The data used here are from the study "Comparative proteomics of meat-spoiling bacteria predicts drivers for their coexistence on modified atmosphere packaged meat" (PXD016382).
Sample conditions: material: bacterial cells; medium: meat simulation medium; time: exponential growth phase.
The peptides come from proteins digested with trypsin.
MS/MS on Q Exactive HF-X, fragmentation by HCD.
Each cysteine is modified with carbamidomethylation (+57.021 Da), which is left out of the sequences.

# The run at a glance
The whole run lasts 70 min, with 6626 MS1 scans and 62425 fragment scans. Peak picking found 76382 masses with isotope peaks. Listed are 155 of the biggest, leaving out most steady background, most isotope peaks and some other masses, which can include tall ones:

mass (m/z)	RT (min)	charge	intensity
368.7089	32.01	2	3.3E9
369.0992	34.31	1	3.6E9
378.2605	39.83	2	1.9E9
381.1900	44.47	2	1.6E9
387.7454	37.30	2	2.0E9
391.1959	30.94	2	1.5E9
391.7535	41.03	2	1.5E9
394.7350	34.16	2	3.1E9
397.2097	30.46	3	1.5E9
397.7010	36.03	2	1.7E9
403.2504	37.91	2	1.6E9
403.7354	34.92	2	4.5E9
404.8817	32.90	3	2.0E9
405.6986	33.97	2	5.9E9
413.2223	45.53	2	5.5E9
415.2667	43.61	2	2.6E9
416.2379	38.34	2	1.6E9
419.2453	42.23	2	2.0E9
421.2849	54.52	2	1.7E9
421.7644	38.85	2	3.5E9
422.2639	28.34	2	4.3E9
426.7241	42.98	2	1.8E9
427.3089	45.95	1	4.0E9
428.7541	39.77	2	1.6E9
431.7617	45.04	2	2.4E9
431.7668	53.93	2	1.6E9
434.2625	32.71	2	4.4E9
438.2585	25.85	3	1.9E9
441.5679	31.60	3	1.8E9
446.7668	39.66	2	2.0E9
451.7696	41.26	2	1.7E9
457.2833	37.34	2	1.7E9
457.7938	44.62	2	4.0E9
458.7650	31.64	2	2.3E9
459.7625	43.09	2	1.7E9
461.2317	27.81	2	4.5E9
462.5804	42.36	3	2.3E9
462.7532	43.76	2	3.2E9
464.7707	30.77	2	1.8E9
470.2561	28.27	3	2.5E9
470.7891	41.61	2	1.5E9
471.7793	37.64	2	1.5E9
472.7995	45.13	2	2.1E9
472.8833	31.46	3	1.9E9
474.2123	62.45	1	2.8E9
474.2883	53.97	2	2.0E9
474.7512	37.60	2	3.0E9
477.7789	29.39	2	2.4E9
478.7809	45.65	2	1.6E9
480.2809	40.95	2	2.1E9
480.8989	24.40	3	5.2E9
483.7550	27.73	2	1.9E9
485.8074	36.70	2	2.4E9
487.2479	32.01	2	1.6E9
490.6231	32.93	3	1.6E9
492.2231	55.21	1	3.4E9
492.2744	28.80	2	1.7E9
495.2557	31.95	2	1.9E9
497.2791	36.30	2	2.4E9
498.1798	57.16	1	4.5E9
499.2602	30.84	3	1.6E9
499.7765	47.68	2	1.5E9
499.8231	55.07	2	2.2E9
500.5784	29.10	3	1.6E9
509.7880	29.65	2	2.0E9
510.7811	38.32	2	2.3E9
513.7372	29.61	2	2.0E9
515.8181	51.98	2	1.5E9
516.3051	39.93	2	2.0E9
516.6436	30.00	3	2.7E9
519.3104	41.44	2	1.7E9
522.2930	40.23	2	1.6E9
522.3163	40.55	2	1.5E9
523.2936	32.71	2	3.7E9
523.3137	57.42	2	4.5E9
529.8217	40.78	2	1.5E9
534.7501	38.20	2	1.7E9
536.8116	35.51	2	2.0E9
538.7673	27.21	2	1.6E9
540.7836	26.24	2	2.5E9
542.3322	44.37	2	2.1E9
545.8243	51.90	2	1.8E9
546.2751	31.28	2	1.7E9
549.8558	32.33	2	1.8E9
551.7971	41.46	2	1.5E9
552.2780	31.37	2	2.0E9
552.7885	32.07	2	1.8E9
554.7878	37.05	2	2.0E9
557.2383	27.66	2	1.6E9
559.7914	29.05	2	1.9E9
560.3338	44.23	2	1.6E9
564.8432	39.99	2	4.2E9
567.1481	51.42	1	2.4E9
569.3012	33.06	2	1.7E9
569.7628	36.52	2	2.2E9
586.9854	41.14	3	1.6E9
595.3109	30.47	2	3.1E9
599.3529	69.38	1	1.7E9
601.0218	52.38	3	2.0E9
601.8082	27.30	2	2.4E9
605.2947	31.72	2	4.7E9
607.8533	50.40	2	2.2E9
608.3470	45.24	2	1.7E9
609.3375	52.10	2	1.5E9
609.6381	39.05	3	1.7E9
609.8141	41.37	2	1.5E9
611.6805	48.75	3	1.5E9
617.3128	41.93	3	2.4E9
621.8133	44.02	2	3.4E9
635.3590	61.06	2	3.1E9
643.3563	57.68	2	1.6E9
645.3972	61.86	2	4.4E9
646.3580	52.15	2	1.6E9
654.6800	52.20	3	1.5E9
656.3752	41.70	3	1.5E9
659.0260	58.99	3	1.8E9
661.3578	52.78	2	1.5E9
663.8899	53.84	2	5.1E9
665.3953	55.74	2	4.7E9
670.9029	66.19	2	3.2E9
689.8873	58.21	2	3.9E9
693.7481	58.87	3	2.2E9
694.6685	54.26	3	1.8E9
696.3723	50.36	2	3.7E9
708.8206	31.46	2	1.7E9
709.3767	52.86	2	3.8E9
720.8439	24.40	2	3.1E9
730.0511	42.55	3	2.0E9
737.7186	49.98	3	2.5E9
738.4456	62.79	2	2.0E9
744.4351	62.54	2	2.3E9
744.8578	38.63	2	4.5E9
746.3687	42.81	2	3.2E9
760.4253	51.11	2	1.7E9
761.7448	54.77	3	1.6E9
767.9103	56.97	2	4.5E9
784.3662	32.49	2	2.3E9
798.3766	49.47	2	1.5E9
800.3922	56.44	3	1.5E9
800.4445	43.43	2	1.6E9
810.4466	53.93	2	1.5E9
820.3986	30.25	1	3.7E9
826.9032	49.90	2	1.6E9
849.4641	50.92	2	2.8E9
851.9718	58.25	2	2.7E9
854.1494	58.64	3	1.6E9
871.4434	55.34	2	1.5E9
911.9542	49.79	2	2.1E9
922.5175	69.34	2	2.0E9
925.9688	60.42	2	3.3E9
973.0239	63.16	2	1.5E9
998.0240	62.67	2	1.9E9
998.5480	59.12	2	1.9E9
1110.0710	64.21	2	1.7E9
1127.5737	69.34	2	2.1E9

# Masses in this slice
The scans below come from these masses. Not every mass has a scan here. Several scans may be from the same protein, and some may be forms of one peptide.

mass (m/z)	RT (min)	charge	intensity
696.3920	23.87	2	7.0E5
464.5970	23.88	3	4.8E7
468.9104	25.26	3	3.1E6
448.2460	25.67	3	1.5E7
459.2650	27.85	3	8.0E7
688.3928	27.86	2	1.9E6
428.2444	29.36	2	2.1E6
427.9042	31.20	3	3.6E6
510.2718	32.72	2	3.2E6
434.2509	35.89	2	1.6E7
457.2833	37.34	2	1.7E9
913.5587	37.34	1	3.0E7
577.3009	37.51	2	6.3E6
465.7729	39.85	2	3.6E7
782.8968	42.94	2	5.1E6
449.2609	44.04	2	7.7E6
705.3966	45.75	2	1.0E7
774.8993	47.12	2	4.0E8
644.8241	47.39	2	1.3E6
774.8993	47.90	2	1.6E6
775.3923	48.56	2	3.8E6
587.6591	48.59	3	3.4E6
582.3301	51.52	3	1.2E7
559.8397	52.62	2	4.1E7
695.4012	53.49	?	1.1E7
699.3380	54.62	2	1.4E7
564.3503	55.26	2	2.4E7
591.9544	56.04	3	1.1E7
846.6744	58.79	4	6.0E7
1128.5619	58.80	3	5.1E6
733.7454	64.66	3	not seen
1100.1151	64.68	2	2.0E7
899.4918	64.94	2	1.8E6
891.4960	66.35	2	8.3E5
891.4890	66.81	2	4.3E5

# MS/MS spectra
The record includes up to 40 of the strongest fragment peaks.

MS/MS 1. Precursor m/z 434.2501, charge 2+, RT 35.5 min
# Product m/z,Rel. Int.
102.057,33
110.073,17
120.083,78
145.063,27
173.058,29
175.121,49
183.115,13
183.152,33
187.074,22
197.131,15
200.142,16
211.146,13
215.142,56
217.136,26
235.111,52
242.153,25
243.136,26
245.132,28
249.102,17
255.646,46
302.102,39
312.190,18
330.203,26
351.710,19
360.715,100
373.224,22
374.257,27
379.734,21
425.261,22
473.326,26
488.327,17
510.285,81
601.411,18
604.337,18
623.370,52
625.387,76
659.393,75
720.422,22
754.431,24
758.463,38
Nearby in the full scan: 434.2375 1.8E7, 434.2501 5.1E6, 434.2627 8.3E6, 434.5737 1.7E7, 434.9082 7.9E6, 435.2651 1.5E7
Best candidate: FPIHTPR [confident]
Protein: Large ribosomal subunit protein bL19 (rplS, A0AAW9K6U5)
Peaks accounted for: y1 175.12 | y3 373.22 | y4 510.29 | y4++ 255.65 | y5 623.37 | y5++ 312.19 | y6 720.42 | y6++ 360.72 | b2 245.13 | y6-H2O++ 351.71 | a2 217.14 | internal PI-CO 183.15 | internal PI 211.15 | Imm-H 110.07 | Imm-F 120.08

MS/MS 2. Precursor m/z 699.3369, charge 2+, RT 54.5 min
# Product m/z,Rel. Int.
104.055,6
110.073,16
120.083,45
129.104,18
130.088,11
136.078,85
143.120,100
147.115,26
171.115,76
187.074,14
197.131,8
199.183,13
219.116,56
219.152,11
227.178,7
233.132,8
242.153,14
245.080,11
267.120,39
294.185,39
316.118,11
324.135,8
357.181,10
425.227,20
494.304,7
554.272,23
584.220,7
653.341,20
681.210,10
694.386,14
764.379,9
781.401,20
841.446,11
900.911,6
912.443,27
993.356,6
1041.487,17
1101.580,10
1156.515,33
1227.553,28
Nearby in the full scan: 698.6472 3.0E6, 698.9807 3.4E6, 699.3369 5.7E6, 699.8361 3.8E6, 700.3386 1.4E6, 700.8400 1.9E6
Best candidate: GLADEMQVEMFK [confident]
Protein: Bifunctional protein FolD (folD, A0AAW9JXU3)
Peaks accounted for: y1 147.12 | y2 294.19 | y3 425.23 | y4 554.27 | y5 653.34 | y6 781.40 | y7 912.44 | y8 1041.49 | y9 1156.52 | y10 1227.55 | b2 171.12 | b3 242.15 | b4 357.18 | y1-H2O 129.10 | y1-NH3 130.09 | y6-NH3 764.38 | a2 143.12 | internal AD 187.07 | internal DE 245.08 | internal ADE 316.12 | Imm-M 104.06 | Imm-F 120.08

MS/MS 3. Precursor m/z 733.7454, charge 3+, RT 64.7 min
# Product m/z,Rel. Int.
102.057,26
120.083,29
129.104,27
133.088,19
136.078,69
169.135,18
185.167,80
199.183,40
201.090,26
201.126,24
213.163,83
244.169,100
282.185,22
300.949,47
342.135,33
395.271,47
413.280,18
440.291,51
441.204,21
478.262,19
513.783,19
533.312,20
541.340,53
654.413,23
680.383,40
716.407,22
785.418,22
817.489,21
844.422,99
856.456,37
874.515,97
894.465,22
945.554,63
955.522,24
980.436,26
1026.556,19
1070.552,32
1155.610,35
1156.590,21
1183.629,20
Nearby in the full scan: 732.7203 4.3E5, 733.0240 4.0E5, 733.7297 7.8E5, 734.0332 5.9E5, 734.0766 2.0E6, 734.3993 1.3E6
Best candidate: LIGDVASAEVAEVAGYLTPVPK [confident]
Protein: Bifunctional protein FolD (folD, A0AAW9JXU3)
Peaks accounted for: y2 244.17 | y4 440.29 | y5 541.34 | y7 817.49 | y8 874.52 | y9 945.55 | b9 856.46 | b10 955.52 | b11 1026.56 | b12 1155.61 | y1-H2O 129.10 | a2 199.18 | internal AE 201.09 | Imm-E 102.06 | Imm-Y 136.08

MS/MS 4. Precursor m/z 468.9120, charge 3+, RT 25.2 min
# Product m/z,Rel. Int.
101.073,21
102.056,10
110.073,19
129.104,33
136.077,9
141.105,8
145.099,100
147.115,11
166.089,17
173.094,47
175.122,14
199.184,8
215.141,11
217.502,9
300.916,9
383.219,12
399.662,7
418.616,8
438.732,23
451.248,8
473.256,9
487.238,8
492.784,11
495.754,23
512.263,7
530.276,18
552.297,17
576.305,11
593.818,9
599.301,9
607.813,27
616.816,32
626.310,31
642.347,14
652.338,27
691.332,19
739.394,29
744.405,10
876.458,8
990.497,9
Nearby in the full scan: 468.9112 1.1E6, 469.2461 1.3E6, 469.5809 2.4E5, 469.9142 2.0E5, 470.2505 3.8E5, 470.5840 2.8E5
Best candidate: TAEINHLNEHAR [confident]
Protein: Small ribosomal subunit protein uS15 (rpsO, A0AAW9K9R3)
Peaks accounted for: y1 175.12 | y3 383.22 | y4 512.26 | y5 626.31 | y6 739.39 | y7 876.46 | y7++ 438.73 | y8 990.50 | y8++ 495.75 | y9++ 552.30 | y10++ 616.82 | y11++ 652.34 | b2 173.09 | y8-NH3++ 487.24 | y10-H2O++ 607.81 | a2 145.10 | Imm-E 102.06 | Imm-H 110.07

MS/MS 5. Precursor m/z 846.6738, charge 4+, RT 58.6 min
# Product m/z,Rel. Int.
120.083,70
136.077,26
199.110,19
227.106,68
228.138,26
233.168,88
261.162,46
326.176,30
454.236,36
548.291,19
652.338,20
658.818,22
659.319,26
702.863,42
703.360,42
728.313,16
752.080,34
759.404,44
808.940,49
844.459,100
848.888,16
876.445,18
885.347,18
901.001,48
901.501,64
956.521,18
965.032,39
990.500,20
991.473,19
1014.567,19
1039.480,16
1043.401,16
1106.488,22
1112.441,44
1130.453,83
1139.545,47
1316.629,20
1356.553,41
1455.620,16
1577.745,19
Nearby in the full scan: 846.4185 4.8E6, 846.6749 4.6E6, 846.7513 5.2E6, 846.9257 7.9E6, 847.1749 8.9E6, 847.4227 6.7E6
Best candidate: [-17.0265]-QYATHEGDTGSPEVQIAVLTAEINHLNEHAR [fairly confident]
Protein: Small ribosomal subunit protein uS15 (rpsO, A0AAW9K9R3)
Peaks accounted for: y8 990.50 | y11++ 652.34 | y12++ 702.86 | y13++ 759.40 | y14++ 808.94 | y15++ 844.46 | y16++ 901.00 | y17++ 965.03 | y18++ 1014.57 | y20+++ 752.08 | b8 885.35 | b11 1130.45 | b13 1356.55 | b14 1455.62 | b14++ 728.31 | b16++ 848.89 | y17-NH3++ 956.52 | b11-H2O 1112.44 | internal PE-CO 199.11 | internal PE 227.11 | internal VQ 228.14 | internal PEV 326.18 | internal PEVQ 454.24 | Imm-Y 136.08 | y12++ isotope 703.36 | y16++ isotope 901.50

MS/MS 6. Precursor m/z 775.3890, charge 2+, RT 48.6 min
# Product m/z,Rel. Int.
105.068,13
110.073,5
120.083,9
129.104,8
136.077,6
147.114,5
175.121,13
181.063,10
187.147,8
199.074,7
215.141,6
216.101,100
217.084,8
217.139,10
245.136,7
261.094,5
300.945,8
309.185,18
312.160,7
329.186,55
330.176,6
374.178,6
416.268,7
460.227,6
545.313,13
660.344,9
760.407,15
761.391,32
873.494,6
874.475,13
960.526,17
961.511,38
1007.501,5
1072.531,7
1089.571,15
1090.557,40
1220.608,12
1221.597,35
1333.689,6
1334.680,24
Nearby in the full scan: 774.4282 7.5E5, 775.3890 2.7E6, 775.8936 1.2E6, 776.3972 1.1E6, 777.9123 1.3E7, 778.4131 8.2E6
Best candidate: SQLMESITN[+0.9840]EQLR [confident]
Protein: Large ribosomal subunit protein bL19 (rplS, A0AAW9K6U5)
Peaks accounted for: y1 175.12 | y3 416.27 | y4 545.31 | y5 660.34 | y6 761.39 | y7 874.48 | y8 961.51 | y9 1090.56 | y10 1221.60 | y11 1334.68 | b2 216.10 | b3 329.19 | b4 460.23 | b2-NH3 199.07 | b3-NH3 312.16 | internal IT-CO 187.15 | internal IT 215.14 | internal ES 217.08 | internal LM-CO 217.14 | internal LM 245.14 | internal ME 261.09 | internal LME 374.18

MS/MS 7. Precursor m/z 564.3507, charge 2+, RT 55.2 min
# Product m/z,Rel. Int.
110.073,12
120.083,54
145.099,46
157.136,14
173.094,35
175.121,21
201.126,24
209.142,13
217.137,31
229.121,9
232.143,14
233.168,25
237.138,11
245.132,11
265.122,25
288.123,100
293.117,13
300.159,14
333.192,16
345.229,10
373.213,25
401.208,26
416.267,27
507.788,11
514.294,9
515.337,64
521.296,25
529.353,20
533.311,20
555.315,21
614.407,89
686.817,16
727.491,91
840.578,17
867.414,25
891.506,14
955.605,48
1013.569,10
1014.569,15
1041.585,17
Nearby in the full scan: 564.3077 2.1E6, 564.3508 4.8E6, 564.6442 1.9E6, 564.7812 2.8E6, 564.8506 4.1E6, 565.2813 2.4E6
Best candidate: TADILVVAIGR [confident]
Protein: Bifunctional protein FolD (folD, A0AAW9JXU3)
Peaks accounted for: y1 175.12 | y2 232.14 | y3 345.23 | y4 416.27 | y5 515.34 | y6 614.41 | y7 727.49 | y8 840.58 | y9 955.61 | b2 173.09 | b3 288.12 | b4 401.21 | b5 514.29 | a2 145.10 | a4 373.21 | internal DI-CO 201.13 | internal DI 229.12 | internal ADI 300.16

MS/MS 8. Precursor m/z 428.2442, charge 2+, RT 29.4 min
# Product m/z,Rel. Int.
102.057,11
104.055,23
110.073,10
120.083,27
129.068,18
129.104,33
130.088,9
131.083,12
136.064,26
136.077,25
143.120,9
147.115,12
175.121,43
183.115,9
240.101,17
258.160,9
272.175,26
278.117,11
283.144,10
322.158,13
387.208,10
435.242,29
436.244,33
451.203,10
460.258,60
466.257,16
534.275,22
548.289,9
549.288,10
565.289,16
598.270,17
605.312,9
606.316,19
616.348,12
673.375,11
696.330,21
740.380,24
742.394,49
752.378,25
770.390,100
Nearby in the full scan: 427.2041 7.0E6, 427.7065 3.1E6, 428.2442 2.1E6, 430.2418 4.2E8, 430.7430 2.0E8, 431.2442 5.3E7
Best candidate: LS[-18.0106]GGVGVER [tentative]; alternatively IS[-18.0106]GGVGVER [doubtful]
Protein: Large ribosomal subunit protein bL19 (rplS, A0AAW9K6U5)
Peaks accounted for, assuming the first: y1 175.12 | y4 460.26 | y6 616.35 | y7 673.38 | y8 742.39 | b2 183.12 | b6-H2O 435.24 | internal S[-18.0106]GGV 283.14 | Imm-E 102.06

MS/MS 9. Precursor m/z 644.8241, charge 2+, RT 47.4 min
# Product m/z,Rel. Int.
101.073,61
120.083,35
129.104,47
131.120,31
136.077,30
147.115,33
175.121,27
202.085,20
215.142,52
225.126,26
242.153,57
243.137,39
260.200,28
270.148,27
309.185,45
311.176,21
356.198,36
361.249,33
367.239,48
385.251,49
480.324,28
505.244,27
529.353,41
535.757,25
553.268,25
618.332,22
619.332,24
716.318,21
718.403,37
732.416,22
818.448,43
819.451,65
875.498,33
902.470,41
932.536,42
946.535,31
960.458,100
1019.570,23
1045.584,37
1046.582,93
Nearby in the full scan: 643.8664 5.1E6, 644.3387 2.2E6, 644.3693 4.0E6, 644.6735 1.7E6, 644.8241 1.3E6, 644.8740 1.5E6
Best candidate: ISQPFYSDFGK [fairly confident]
Protein: DapH/DapD/GlmU-related protein (RAK27_00585, A0AAW9JL79)
Peaks accounted for: y1 147.12 | y5 553.27 | y6 716.32 | y8 960.46 | y9-H2O++ 535.76 | b3-H2O 311.18 | Imm-F 120.08 | Imm-Y 136.08

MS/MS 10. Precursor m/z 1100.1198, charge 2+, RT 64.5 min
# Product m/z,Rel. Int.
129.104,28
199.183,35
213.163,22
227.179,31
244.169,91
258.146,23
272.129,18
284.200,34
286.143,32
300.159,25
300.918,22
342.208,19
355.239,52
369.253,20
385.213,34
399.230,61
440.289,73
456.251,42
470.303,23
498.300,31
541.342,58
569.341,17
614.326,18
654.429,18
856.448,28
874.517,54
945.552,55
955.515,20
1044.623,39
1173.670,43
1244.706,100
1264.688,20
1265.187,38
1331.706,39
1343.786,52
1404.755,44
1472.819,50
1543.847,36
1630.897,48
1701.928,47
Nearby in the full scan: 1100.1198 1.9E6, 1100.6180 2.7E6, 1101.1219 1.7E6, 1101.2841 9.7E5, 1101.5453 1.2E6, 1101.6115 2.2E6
The same neutral mass as scan 3, at another charge and at about the same time. Recurring here: scan 3's b9, b10, y2, y4, y5, y8 and y9.
Best candidate: LIGDVASAEVAEVAGYLTPVPK [confident]
Protein: Bifunctional protein FolD (folD, A0AAW9JXU3)
Peaks accounted for: y2 244.17 | y4 440.29 | y5 541.34 | y6 654.43 | y8 874.52 | y9 945.55 | y10 1044.62 | y11 1173.67 | y12 1244.71 | y13 1343.79 | y14 1472.82 | y15 1543.85 | y16 1630.90 | y17 1701.93 | b2 227.18 | b3 284.20 | b4 399.23 | b5 498.30 | b6 569.34 | b9 856.45 | b10 955.52 | y1-H2O 129.10 | a2 199.18 | a5 470.30 | internal VAS 258.15 | internal GDV 272.13 | internal IGD 286.14 | internal AEV 300.16 | internal IGDV 385.21

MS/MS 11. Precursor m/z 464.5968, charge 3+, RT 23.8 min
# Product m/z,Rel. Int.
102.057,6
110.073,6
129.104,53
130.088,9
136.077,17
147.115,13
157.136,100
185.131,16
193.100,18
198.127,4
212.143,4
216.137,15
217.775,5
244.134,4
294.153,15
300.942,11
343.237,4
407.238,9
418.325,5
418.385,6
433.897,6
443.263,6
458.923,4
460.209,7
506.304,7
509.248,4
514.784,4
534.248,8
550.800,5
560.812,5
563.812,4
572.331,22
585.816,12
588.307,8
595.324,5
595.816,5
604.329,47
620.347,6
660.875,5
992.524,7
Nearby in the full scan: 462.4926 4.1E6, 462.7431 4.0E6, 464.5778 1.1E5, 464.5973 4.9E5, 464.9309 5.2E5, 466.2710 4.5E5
Best candidate: AISKEDKNVIM[+15.9949]K [confident]
Protein: Small ribosomal subunit protein uS15 (rpsO, A0AAW9K9R3)
Peaks accounted for: y1 147.12 | y2 294.15 | y3 407.24 | y4 506.30 | y5 620.35 | y8 992.52 | y9++ 560.81 | y10++ 604.33 | y11++ 660.88 | b2 185.13 | y1-H2O 129.10 | y1-NH3 130.09 | y3-CH4SO 343.24 | y10-CH4SO++ 572.33 | y10-H2O++ 595.32 | y10-NH3++ 595.82 | a2 157.14 | precursor-CH4SO+++ 443.26 | precursor-NH3+++ 458.92 | internal SK-H2O 198.13 | internal SK 216.14 | internal DK 244.13 | internal SKED 460.21 | Imm-E 102.06

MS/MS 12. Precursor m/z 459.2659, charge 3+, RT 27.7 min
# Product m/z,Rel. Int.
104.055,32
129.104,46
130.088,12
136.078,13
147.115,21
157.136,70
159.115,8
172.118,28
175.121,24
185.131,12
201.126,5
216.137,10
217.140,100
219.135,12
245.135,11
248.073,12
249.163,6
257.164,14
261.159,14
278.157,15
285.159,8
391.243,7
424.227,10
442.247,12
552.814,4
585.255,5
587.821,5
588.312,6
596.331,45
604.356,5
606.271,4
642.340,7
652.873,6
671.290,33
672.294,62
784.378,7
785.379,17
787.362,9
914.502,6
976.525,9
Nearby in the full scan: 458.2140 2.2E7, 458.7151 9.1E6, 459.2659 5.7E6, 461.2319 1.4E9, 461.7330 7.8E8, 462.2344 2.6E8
Against scan 11, the neutral mass is about 15.99 Da lighter. The peaks in common include scan 11's b2 and y1. Shifted by that mass, divided by the ion's charge: scan 11's y2 to 278.16, y3 to 391.24, y5 to 604.36, y8 to 976.53, y9++ to 552.81.
Best candidate: AISKEDKNVIMK [confident]
Protein: Small ribosomal subunit protein uS15 (rpsO, A0AAW9K9R3)
Peaks accounted for: y1 147.12 | y2 278.16 | y3 391.24 | y5 604.36 | y8 976.53 | y9++ 552.81 | y10++ 596.33 | y11++ 652.87 | b2 185.13 | y1-H2O 129.10 | y1-NH3 130.09 | y10-NH3++ 587.82 | a2 157.14 | Imm-M 104.06

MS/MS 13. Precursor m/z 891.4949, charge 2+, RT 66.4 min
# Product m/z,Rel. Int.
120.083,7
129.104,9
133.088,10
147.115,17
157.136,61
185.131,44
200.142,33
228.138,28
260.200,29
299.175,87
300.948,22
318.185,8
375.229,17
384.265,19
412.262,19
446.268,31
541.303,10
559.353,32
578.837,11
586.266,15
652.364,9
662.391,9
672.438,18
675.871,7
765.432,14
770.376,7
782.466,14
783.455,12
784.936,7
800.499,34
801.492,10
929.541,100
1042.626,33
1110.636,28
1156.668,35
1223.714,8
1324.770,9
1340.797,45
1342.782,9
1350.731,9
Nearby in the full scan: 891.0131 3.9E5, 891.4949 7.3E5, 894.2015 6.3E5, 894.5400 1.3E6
Best candidate: GVGPM[+15.9949]TITMLLYQTIK [fairly confident]
Protein: Bifunctional protein FolD (folD, A0AAW9JXU3)
Peaks accounted for: y1 147.12 | y2 260.20 | y9 1110.64 | y10 1223.71 | y11 1324.77 | y13++ 784.94 | a2 129.10

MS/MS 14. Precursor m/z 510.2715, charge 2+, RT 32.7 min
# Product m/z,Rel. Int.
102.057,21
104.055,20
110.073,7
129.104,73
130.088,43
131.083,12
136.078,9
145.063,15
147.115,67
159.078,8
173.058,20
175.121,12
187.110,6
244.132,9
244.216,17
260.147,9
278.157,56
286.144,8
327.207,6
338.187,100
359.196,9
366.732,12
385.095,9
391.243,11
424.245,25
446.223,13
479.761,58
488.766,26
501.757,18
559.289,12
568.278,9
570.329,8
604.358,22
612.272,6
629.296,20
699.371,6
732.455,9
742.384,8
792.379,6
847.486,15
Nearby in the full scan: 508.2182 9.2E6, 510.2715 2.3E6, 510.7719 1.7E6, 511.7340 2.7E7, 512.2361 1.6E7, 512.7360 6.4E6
Relative to scan 12, this peptide measures about 356.25 Da lighter. Shared peaks include that scan's y1, y2, y3 and y5.
Best candidate: [+43.0058]-EDKNVIMK [fairly confident]
Protein: Small ribosomal subunit protein uS15 (rpsO, A0AAW9K9R3)
Peaks accounted for: y1 147.12 | y2 278.16 | y3 391.24 | y5 604.36 | y6 732.46 | y6++ 366.73 | y7 847.49 | y7++ 424.25 | b1 173.06 | b5 629.30 | b6 742.38 | y1-H2O 129.10 | y1-NH3 130.09 | y2-H2O 260.15 | b5-NH3 612.27 | a1 145.06 | precursor-NH3++ 501.76 | internal DK 244.13 | internal NVI 327.21 | Imm-E 102.06 | Imm-M 104.06

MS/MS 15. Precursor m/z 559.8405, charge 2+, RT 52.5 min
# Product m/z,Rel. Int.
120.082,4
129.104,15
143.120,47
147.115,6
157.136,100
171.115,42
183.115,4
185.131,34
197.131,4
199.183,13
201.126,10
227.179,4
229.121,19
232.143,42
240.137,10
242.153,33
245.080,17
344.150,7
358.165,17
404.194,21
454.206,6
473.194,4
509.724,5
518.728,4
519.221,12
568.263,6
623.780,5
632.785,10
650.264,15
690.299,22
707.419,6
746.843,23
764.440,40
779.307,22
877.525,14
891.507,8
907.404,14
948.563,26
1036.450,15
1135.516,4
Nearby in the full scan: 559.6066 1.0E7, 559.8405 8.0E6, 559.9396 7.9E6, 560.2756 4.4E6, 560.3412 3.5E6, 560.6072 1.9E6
Best candidate: AVALGFNSLVK [confident]
Protein: Bifunctional protein FolD (folD, A0AAW9JXU3)
Peaks accounted for: y1 147.12 | y6 707.42 | y7 764.44 | y8 877.53 | y9 948.56 | b2 171.12 | b3 242.15 | y1-H2O 129.10 | a2 143.12 | Imm-F 120.08

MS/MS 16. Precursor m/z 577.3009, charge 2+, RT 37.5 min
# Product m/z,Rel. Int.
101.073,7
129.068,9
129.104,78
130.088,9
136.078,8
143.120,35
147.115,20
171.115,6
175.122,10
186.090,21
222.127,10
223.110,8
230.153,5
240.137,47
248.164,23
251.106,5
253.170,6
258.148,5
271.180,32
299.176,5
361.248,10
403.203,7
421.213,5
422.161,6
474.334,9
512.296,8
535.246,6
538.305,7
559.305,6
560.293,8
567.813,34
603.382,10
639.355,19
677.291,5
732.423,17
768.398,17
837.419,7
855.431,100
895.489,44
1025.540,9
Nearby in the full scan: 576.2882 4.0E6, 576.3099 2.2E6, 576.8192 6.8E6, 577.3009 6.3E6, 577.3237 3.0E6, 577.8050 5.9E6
Best candidate: GAGISETYTVR [fairly confident]
Protein: Large ribosomal subunit protein bL19 (rplS, A0AAW9K6U5)
Peaks accounted for: y1 175.12 | y4 538.31 | y5 639.36 | y6 768.40 | y7 855.43 | y9 1025.54 | b2 129.07 | b3 186.09 | b4 299.18 | y7-H2O 837.42 | a2 101.07 | a4 271.18 | Imm-Y 136.08
Probable co-eluting peptide: EKYEELLTK (2+, m/z 576.82): y1 147.12 | y2 248.16 | b2 258.15 | y3 361.25 | b3 421.21 | y4 474.33 | y5 603.38 | y6 732.42 | y7 895.49

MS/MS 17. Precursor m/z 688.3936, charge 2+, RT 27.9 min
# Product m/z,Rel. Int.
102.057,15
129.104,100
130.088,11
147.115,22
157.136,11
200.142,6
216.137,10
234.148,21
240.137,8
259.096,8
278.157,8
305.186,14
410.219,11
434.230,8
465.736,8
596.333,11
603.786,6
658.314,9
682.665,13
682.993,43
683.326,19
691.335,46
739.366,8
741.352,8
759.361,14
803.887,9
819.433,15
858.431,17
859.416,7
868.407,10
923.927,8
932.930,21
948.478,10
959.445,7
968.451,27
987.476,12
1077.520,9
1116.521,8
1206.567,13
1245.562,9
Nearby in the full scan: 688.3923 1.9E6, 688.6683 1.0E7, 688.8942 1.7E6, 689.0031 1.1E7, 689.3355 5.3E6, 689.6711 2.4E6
The same neutral mass as scan 12, at another charge and at about the same time. Shared peaks include scan 12's y1, y2 and y10++.
Best candidate: AISKEDKNVIMK [fairly confident]
Protein: Small ribosomal subunit protein uS15 (rpsO, A0AAW9K9R3)
Peaks accounted for: y1 147.12 | y2 278.16 | y10++ 596.33 | y1-NH3 130.09 | a2 157.14

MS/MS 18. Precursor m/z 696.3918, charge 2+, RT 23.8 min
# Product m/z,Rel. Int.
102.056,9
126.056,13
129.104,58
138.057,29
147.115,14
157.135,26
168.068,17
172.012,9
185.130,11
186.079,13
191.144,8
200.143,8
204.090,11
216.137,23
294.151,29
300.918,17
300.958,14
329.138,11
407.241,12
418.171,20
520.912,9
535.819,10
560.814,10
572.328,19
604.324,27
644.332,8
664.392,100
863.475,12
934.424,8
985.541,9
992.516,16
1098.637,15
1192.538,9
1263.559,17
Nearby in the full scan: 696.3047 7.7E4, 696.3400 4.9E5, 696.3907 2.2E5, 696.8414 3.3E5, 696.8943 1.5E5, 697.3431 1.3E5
Same neutral mass as scan 11, at another charge and at about the same time. The peaks in common include scan 11's b2, y1, y2, y3, y8, y9++ and y10++.
Best candidate: AISKEDKNVIM[+15.9949]K [confident]
Protein: Small ribosomal subunit protein uS15 (rpsO, A0AAW9K9R3)
Peaks accounted for: y1 147.12 | y2 294.15 | y3 407.24 | y7 863.48 | y8 992.52 | y9++ 560.81 | y10++ 604.32 | b2 185.13 | b6 644.33 | b9 985.54 | b10 1098.64 | y1-H2O 129.10 | y10-CH4SO++ 572.33 | a2 157.14 | precursor-CH4SO++ 664.39 | Imm-E 102.06

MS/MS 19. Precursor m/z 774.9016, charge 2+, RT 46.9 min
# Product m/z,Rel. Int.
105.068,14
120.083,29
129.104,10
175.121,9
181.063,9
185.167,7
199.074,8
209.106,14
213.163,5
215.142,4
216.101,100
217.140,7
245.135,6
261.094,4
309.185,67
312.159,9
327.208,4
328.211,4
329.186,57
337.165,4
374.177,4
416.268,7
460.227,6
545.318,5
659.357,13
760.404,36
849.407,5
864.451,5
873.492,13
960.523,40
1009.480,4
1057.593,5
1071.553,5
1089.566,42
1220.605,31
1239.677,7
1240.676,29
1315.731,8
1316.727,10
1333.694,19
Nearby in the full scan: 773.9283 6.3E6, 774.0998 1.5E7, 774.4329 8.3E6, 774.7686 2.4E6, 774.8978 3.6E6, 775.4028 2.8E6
Compared with scan 6, the neutral mass is about 0.97 Da lighter. The peaks in common include that scan's b2, b3, b4, y1 and y3. Moved by the same mass: scan 6's y5 to 659.36, y6 to 760.40, y7 to 873.49, y8 to 960.52, y9 to 1089.57.
Best candidate: SQLMESITNEQLR [confident]
Protein: Large ribosomal subunit protein bL19 (rplS, A0AAW9K6U5)
Peaks accounted for: y1 175.12 | y3 416.27 | y5 659.36 | y6 760.40 | y7 873.49 | y8 960.52 | y9 1089.57 | y10 1220.61 | y11 1333.69 | b2 216.10 | b3 329.19 | b4 460.23 | y9-H2O 1071.55 | b2-NH3 199.07 | b3-NH3 312.16 | internal IT 215.14 | internal LM-CO 217.14 | internal LM 245.14 | internal ME 261.09 | internal LME 374.18

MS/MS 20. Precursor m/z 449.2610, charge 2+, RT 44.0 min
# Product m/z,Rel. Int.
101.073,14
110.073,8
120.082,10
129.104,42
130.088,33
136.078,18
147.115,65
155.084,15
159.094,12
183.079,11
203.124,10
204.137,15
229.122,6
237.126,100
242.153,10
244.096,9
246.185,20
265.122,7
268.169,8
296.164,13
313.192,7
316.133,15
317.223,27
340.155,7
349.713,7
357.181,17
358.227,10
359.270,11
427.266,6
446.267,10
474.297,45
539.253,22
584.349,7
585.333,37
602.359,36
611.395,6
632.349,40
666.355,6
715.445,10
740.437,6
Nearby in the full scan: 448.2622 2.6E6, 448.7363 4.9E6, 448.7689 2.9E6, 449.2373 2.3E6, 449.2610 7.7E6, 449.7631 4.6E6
Best candidate: [-17.0265]-QLEGQLVK [fairly confident]
Protein: Protein translocase subunit SecY (secY, A0A1D2JVC3, Brochothrix thermosphacta)
Peaks accounted for: y1 147.12 | y2 246.19 | y3 359.27 | b5 539.25 | y1-NH3 130.09

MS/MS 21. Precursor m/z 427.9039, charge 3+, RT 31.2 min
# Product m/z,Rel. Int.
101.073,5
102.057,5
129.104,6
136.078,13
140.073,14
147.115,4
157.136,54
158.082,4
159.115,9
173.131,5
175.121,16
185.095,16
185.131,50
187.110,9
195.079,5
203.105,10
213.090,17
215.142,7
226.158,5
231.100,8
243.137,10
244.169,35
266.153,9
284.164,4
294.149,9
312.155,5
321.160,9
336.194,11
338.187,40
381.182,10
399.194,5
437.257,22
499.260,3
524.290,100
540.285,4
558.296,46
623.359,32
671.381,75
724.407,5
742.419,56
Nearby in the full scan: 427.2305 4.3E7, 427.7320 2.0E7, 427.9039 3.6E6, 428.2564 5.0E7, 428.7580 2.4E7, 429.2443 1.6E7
Best candidate: GAGISETYTVRK [tentative]
Protein: Large ribosomal subunit protein bL19 (rplS, A0AAW9K6U5), if the peptide is right
Peaks accounted for: y1 147.12 | y9-NH3++ 540.29 | a2 101.07 | Imm-Y 136.08

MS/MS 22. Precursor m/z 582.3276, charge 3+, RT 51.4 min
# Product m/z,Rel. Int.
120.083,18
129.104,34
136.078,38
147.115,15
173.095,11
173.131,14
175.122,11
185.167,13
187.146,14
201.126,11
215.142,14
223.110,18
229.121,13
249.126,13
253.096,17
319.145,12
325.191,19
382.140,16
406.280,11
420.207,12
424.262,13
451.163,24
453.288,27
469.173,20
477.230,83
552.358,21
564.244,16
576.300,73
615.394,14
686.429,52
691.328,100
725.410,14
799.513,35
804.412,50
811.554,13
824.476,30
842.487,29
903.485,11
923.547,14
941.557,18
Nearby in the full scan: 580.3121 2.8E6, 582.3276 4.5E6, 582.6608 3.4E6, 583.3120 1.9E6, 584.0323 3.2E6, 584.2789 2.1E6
Best candidate: EFIKPGAVVIDVGMNR [fairly confident]
Protein: Bifunctional protein FolD (folD, A0AAW9JXU3)
Peaks accounted for: y1 175.12 | y3 420.21 | y4 477.23 | y5 576.30 | y6 691.33 | y7 804.41 | y8 903.49 | b8 842.49 | b9 941.56 | b7-H2O 725.41 | b8-H2O 824.48 | b9-H2O 923.55 | a2 249.13 | internal ID-CO 201.13 | internal ID 229.12 | internal PGAV 325.19 | internal PGAVV 424.26 | Imm-F 120.08

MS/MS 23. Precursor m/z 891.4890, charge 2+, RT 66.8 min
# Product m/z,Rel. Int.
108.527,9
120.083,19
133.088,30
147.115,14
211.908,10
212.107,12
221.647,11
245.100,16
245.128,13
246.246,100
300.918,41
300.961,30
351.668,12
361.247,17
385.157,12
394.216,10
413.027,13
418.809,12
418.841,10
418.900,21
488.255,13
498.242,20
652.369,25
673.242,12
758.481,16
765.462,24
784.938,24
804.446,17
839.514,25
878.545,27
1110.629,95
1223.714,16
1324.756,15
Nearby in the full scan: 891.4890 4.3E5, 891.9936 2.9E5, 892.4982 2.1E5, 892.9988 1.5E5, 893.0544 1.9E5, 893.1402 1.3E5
The same precursor as scan 13 and at about the same time. Recurring here: scan 13's y1, y9, y10, y11 and y13++.
Best candidate: GVGPM[+15.9949]TITMLLYQTIK [confident]
Protein: Bifunctional protein FolD (folD, A0AAW9JXU3)
Peaks accounted for: y1 147.12 | y3 361.25 | y5 652.37 | y6 765.46 | y7 878.55 | y9 1110.63 | y10 1223.71 | y11 1324.76 | y13++ 784.94 | y14-H2O++ 804.45

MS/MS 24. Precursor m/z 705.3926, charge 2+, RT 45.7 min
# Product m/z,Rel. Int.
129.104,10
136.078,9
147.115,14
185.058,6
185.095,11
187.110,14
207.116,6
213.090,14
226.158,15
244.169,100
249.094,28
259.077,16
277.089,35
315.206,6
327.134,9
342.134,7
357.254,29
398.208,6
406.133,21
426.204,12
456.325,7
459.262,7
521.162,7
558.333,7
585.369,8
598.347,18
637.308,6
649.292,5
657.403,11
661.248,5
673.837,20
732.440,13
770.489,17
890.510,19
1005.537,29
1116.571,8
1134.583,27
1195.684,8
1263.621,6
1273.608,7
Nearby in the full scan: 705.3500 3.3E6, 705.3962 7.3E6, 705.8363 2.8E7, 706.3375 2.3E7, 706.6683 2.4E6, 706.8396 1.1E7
Best candidate: DVPDNVIVVGSPAK [fairly confident]
Protein: DapH/DapD/GlmU-related protein (RAK27_00585, A0AAW9JL79)
Peaks accounted for: y1 147.12 | y3 315.21 | y5 459.26 | y6 558.33 | y7 657.40 | y8 770.49 | y12 1195.68 | y12++ 598.35 | y1-H2O 129.10 | a2 187.11

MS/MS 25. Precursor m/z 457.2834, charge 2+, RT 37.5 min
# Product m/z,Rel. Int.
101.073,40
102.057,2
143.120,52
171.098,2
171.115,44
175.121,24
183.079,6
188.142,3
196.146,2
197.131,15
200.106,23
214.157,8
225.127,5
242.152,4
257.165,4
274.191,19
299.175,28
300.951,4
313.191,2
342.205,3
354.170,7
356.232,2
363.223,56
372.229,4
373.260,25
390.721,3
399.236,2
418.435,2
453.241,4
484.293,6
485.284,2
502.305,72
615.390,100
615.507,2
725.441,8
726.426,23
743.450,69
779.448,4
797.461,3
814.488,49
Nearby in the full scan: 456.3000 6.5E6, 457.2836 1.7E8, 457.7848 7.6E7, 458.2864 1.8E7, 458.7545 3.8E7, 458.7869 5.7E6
Best candidate: VAQIEVVR [confident]
Protein: Large ribosomal subunit protein bL19 (rplS, A0AAW9K6U5)
Peaks accounted for: y1 175.12 | y2 274.19 | y3 373.26 | y4 502.31 | y5 615.39 | y6 743.45 | y6++ 372.23 | y7 814.49 | b2 171.12 | b3 299.18 | y2-NH3 257.17 | y3-NH3 356.23 | y4-H2O 484.29 | y6-H2O 725.44 | y6-NH3 726.43 | y6-H2O++ 363.22 | y7-NH3 797.46 | y7-NH3++ 399.24 | a2 143.12 | internal AQ 200.11 | internal QI-CO 214.16 | internal QI 242.15 | internal AQI 313.19 | internal IEV 342.21 | Imm-Q 101.07 | Imm-E 102.06

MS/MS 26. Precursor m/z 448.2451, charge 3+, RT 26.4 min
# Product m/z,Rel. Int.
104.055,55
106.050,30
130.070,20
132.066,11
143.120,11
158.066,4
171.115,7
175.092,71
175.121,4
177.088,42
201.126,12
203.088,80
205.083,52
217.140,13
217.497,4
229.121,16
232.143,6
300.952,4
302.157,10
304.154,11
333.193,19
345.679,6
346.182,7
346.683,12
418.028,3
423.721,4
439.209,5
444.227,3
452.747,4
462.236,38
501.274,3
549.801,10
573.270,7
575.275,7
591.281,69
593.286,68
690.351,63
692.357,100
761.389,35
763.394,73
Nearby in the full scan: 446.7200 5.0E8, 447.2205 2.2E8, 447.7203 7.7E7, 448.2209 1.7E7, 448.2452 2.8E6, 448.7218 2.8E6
Best candidate: no peptide assigned

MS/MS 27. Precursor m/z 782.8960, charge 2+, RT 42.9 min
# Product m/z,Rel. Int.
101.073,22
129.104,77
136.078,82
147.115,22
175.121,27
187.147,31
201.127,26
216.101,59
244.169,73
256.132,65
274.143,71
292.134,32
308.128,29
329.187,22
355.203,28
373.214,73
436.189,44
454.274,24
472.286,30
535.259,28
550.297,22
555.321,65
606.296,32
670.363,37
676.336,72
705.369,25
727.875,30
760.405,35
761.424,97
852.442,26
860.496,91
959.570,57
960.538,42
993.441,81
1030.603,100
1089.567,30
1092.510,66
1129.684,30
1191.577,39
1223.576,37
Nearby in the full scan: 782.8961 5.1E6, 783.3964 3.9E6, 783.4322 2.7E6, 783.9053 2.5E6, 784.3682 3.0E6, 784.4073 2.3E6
Against scan 19, the neutral mass is about 15.99 Da heavier. Shared peaks include scan 19's b2, b3, y1, y6 and y9.
Best candidate: SQLM[+15.9949]ESITNEQLR [fairly confident]
Protein: Large ribosomal subunit protein bL19 (rplS, A0AAW9K6U5)
Peaks accounted for: y1 175.12 | y6 760.41 | y9 1089.57 | b2 216.10 | b3 329.19 | Imm-Q 101.07
Probable co-eluting peptide: SGYQVAVVGATGAVGTK (2+, m/z 782.93): y1 147.12 | b3 308.13 | b4 436.19 | b5 535.26 | b6 606.30 | b7 705.37 | y9 761.42 | y10 860.50 | y11 959.57 | y12 1030.60

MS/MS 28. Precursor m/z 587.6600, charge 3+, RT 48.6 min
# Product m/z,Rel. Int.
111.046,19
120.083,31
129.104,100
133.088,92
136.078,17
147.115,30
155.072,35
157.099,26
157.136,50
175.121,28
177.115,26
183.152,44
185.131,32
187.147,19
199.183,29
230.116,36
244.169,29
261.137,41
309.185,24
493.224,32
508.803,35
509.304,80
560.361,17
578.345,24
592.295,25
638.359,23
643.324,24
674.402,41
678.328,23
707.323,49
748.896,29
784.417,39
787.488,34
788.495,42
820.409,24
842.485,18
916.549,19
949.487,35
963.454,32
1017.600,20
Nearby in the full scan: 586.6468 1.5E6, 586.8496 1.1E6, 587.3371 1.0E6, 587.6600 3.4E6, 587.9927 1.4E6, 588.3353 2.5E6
Relative to scan 22, this peptide measures about 16.00 Da heavier. Recurring here: that scan's b8 and y1. Moved by the same mass: scan 22's y4 to 493.22, y5 to 592.30, y6 to 707.32, y7 to 820.41.
Best candidate: EFIKPGAVVIDVGM[+15.9949]NR [fairly confident]
Protein: Bifunctional protein FolD (folD, A0AAW9JXU3)
Peaks accounted for: y1 175.12 | y4 493.22 | y5 592.30 | y6 707.32 | y7 820.41 | b8 842.49 | y6-CH4SO 643.32 | Imm-F 120.08

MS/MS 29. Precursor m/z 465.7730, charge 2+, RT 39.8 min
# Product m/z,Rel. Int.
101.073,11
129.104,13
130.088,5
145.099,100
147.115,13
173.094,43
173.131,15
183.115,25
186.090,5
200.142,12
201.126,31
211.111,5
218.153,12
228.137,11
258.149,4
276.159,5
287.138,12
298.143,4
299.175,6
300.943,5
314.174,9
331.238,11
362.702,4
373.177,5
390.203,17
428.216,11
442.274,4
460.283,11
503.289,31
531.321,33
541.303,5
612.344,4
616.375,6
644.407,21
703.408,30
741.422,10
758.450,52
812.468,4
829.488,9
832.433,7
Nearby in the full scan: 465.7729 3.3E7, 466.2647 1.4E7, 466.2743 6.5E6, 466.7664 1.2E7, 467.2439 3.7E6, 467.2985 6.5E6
Best candidate: TANLAELAK [confident]
Protein: Bifunctional protein FolD (folD, A0AAW9JXU3)
Peaks accounted for: y1 147.12 | y2 218.15 | y3 331.24 | y4 460.28 | y5 531.32 | y6 644.41 | y7 758.45 | y8 829.49 | b2 173.09 | b3 287.14 | y1-H2O 129.10 | y1-NH3 130.09 | y2-H2O 200.14 | y2-NH3 201.13 | y4-H2O 442.27 | y7-NH3 741.42 | y8-NH3 812.47 | a2 145.10 | internal AN 186.09 | internal NL 228.14 | internal ANL 299.18 | internal LAE 314.17 | internal NLAE 428.22

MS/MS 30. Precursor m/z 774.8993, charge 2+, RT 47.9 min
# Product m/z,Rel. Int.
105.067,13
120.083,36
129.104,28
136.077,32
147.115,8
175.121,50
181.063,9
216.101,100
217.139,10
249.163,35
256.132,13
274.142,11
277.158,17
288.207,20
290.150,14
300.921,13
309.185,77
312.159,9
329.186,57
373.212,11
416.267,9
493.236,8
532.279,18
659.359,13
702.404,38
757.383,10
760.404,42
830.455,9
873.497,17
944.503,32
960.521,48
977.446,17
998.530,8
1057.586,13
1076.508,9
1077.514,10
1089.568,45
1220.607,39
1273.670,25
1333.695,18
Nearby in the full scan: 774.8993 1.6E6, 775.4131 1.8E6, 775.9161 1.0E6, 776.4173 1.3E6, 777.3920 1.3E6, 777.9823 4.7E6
Same precursor as scan 19. The peaks in common include that scan's y3, y5, y6, y7, y8, y9, y10 and y11.
Best candidate: SQLMESITNEQLR [confident]
Protein: Large ribosomal subunit protein bL19 (rplS, A0AAW9K6U5)
Peaks accounted for: y1 175.12 | y2 288.21 | y3 416.27 | y5 659.36 | y6 760.40 | y7 873.50 | y8 960.52 | y9 1089.57 | y10 1220.61 | y11 1333.70 | b2 216.10 | b3 329.19 | b3-NH3 312.16

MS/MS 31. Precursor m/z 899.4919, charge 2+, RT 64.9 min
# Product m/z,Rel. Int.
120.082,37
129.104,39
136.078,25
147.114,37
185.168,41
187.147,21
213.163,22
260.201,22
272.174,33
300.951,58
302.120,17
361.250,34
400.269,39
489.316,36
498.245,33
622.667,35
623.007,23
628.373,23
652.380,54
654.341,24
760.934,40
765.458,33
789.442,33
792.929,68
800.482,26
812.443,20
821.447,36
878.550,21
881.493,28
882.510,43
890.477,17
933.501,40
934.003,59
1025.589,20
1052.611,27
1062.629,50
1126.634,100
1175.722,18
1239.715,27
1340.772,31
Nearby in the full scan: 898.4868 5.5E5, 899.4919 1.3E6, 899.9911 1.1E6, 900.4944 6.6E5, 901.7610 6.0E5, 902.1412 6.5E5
Compared with scan 13, this peptide measures about 15.99 Da heavier. Shared peaks include scan 13's y1 and y2. Moved by the same mass, divided by the ion's charge: scan 13's y9 to 1126.63, y10 to 1239.72, y11 to 1340.77, y13++ to 792.93.
Best candidate: GVGPM[+15.9949]TITM[+15.9949]LLYQTIK [confident]
Protein: Bifunctional protein FolD (folD, A0AAW9JXU3)
Peaks accounted for: y1 147.11 | y2 260.20 | y3 361.25 | y4 489.32 | y5 652.38 | y6 765.46 | y7 878.55 | y8 1025.59 | y9 1126.63 | y10 1239.72 | y11 1340.77 | y13++ 792.93 | y14++ 821.45 | y9-CH4SO 1062.63 | y10-CH4SO 1175.72 | y13-CH4SO++ 760.93 | y14-CH4SO++ 789.44 | y14-H2O++ 812.44 | b7-H2O 654.34 | a2 129.10 | precursor-H2O++ 890.48 | internal GPM[+15.9949] 302.12 | Imm-Y 136.08

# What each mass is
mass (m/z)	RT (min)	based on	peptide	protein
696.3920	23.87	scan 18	AISKEDKNVIM[+15.9949]K	rpsO
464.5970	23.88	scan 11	AISKEDKNVIM[+15.9949]K	rpsO
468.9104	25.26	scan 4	TAEINHLNEHAR	rpsO
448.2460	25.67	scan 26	unlabelled	-
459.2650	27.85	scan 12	AISKEDKNVIMK	rpsO
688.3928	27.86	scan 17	AISKEDKNVIMK	rpsO
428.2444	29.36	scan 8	LS[-18.0106]GGVGVER (I or L uncertain)	rplS
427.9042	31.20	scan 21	GAGISETYTVRK (uncertain)	rplS, if the peptide is right
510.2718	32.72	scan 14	[+43.0058]-EDKNVIMK	rpsO
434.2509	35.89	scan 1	FPIHTPR	rplS
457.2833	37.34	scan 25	VAQIEVVR	rplS
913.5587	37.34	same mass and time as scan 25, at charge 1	VAQIEVVR	rplS
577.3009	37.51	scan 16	GAGISETYTVR	rplS
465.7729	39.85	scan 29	TANLAELAK	folD
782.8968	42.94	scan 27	SQLM[+15.9949]ESITNEQLR	rplS
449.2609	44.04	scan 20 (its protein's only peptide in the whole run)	[-17.0265]-QLEGQLVK	secY (rests on one peptide)
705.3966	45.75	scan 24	DVPDNVIVVGSPAK	DapH/DapD/GlmU-related protein (A0AAW9JL79)
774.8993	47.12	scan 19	SQLMESITNEQLR	rplS
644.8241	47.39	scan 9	ISQPFYSDFGK	DapH/DapD/GlmU-related protein (A0AAW9JL79)
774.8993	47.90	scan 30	SQLMESITNEQLR	rplS
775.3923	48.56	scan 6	SQLMESITN[+0.9840]EQLR	rplS
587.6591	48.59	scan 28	EFIKPGAVVIDVGM[+15.9949]NR	folD
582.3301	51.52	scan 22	EFIKPGAVVIDVGMNR	folD
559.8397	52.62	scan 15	AVALGFNSLVK	folD
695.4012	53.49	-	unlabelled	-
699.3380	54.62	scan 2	GLADEMQVEMFK	folD
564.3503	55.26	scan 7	TADILVVAIGR	folD
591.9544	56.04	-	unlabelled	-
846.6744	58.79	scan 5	[-17.0265]-QYATHEGDTGSPEVQIAVLTAEINHLNEHAR	rpsO
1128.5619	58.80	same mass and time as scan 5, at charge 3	[-17.0265]-QYATHEGDTGSPEVQIAVLTAEINHLNEHAR	rpsO
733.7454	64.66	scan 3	LIGDVASAEVAEVAGYLTPVPK	folD
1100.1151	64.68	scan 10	LIGDVASAEVAEVAGYLTPVPK	folD
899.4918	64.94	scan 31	GVGPM[+15.9949]TITM[+15.9949]LLYQTIK	folD
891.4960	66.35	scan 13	GVGPM[+15.9949]TITMLLYQTIK	folD
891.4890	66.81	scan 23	GVGPM[+15.9949]TITMLLYQTIK	folD

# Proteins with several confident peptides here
- Scans 1, 6, 8, 16, 19, 25, 27 and 30: 5 peptides of Large ribosomal subunit protein bL19 (rplS, A0AAW9K6U5). These scans cover residues 2-14, 52-62, 64-72 and 74-88 of its 115 residues. Scan 21 may belong here too.
- Scans 2, 3, 7, 10, 13, 15, 22, 23, 28, 29 and 31: 7 peptides of Bifunctional protein FolD (folD, A0AAW9JXU3). These scans cover residues 5-16, 52-62, 187-206, 213-228 and 234-271 of its 280 residues.
- Scans 4, 5, 11, 12, 14, 17 and 18: 4 peptides of Small ribosomal subunit protein uS15 (rpsO, A0AAW9K9R3). These scans cover residues 2-44 of its 89 residues.
- Scans 9 and 24: 2 peptides of DapH/DapD/GlmU-related protein (RAK27_00585, A0AAW9JL79). These scans cover residues 67-77 and 168-181 of its 192 residues.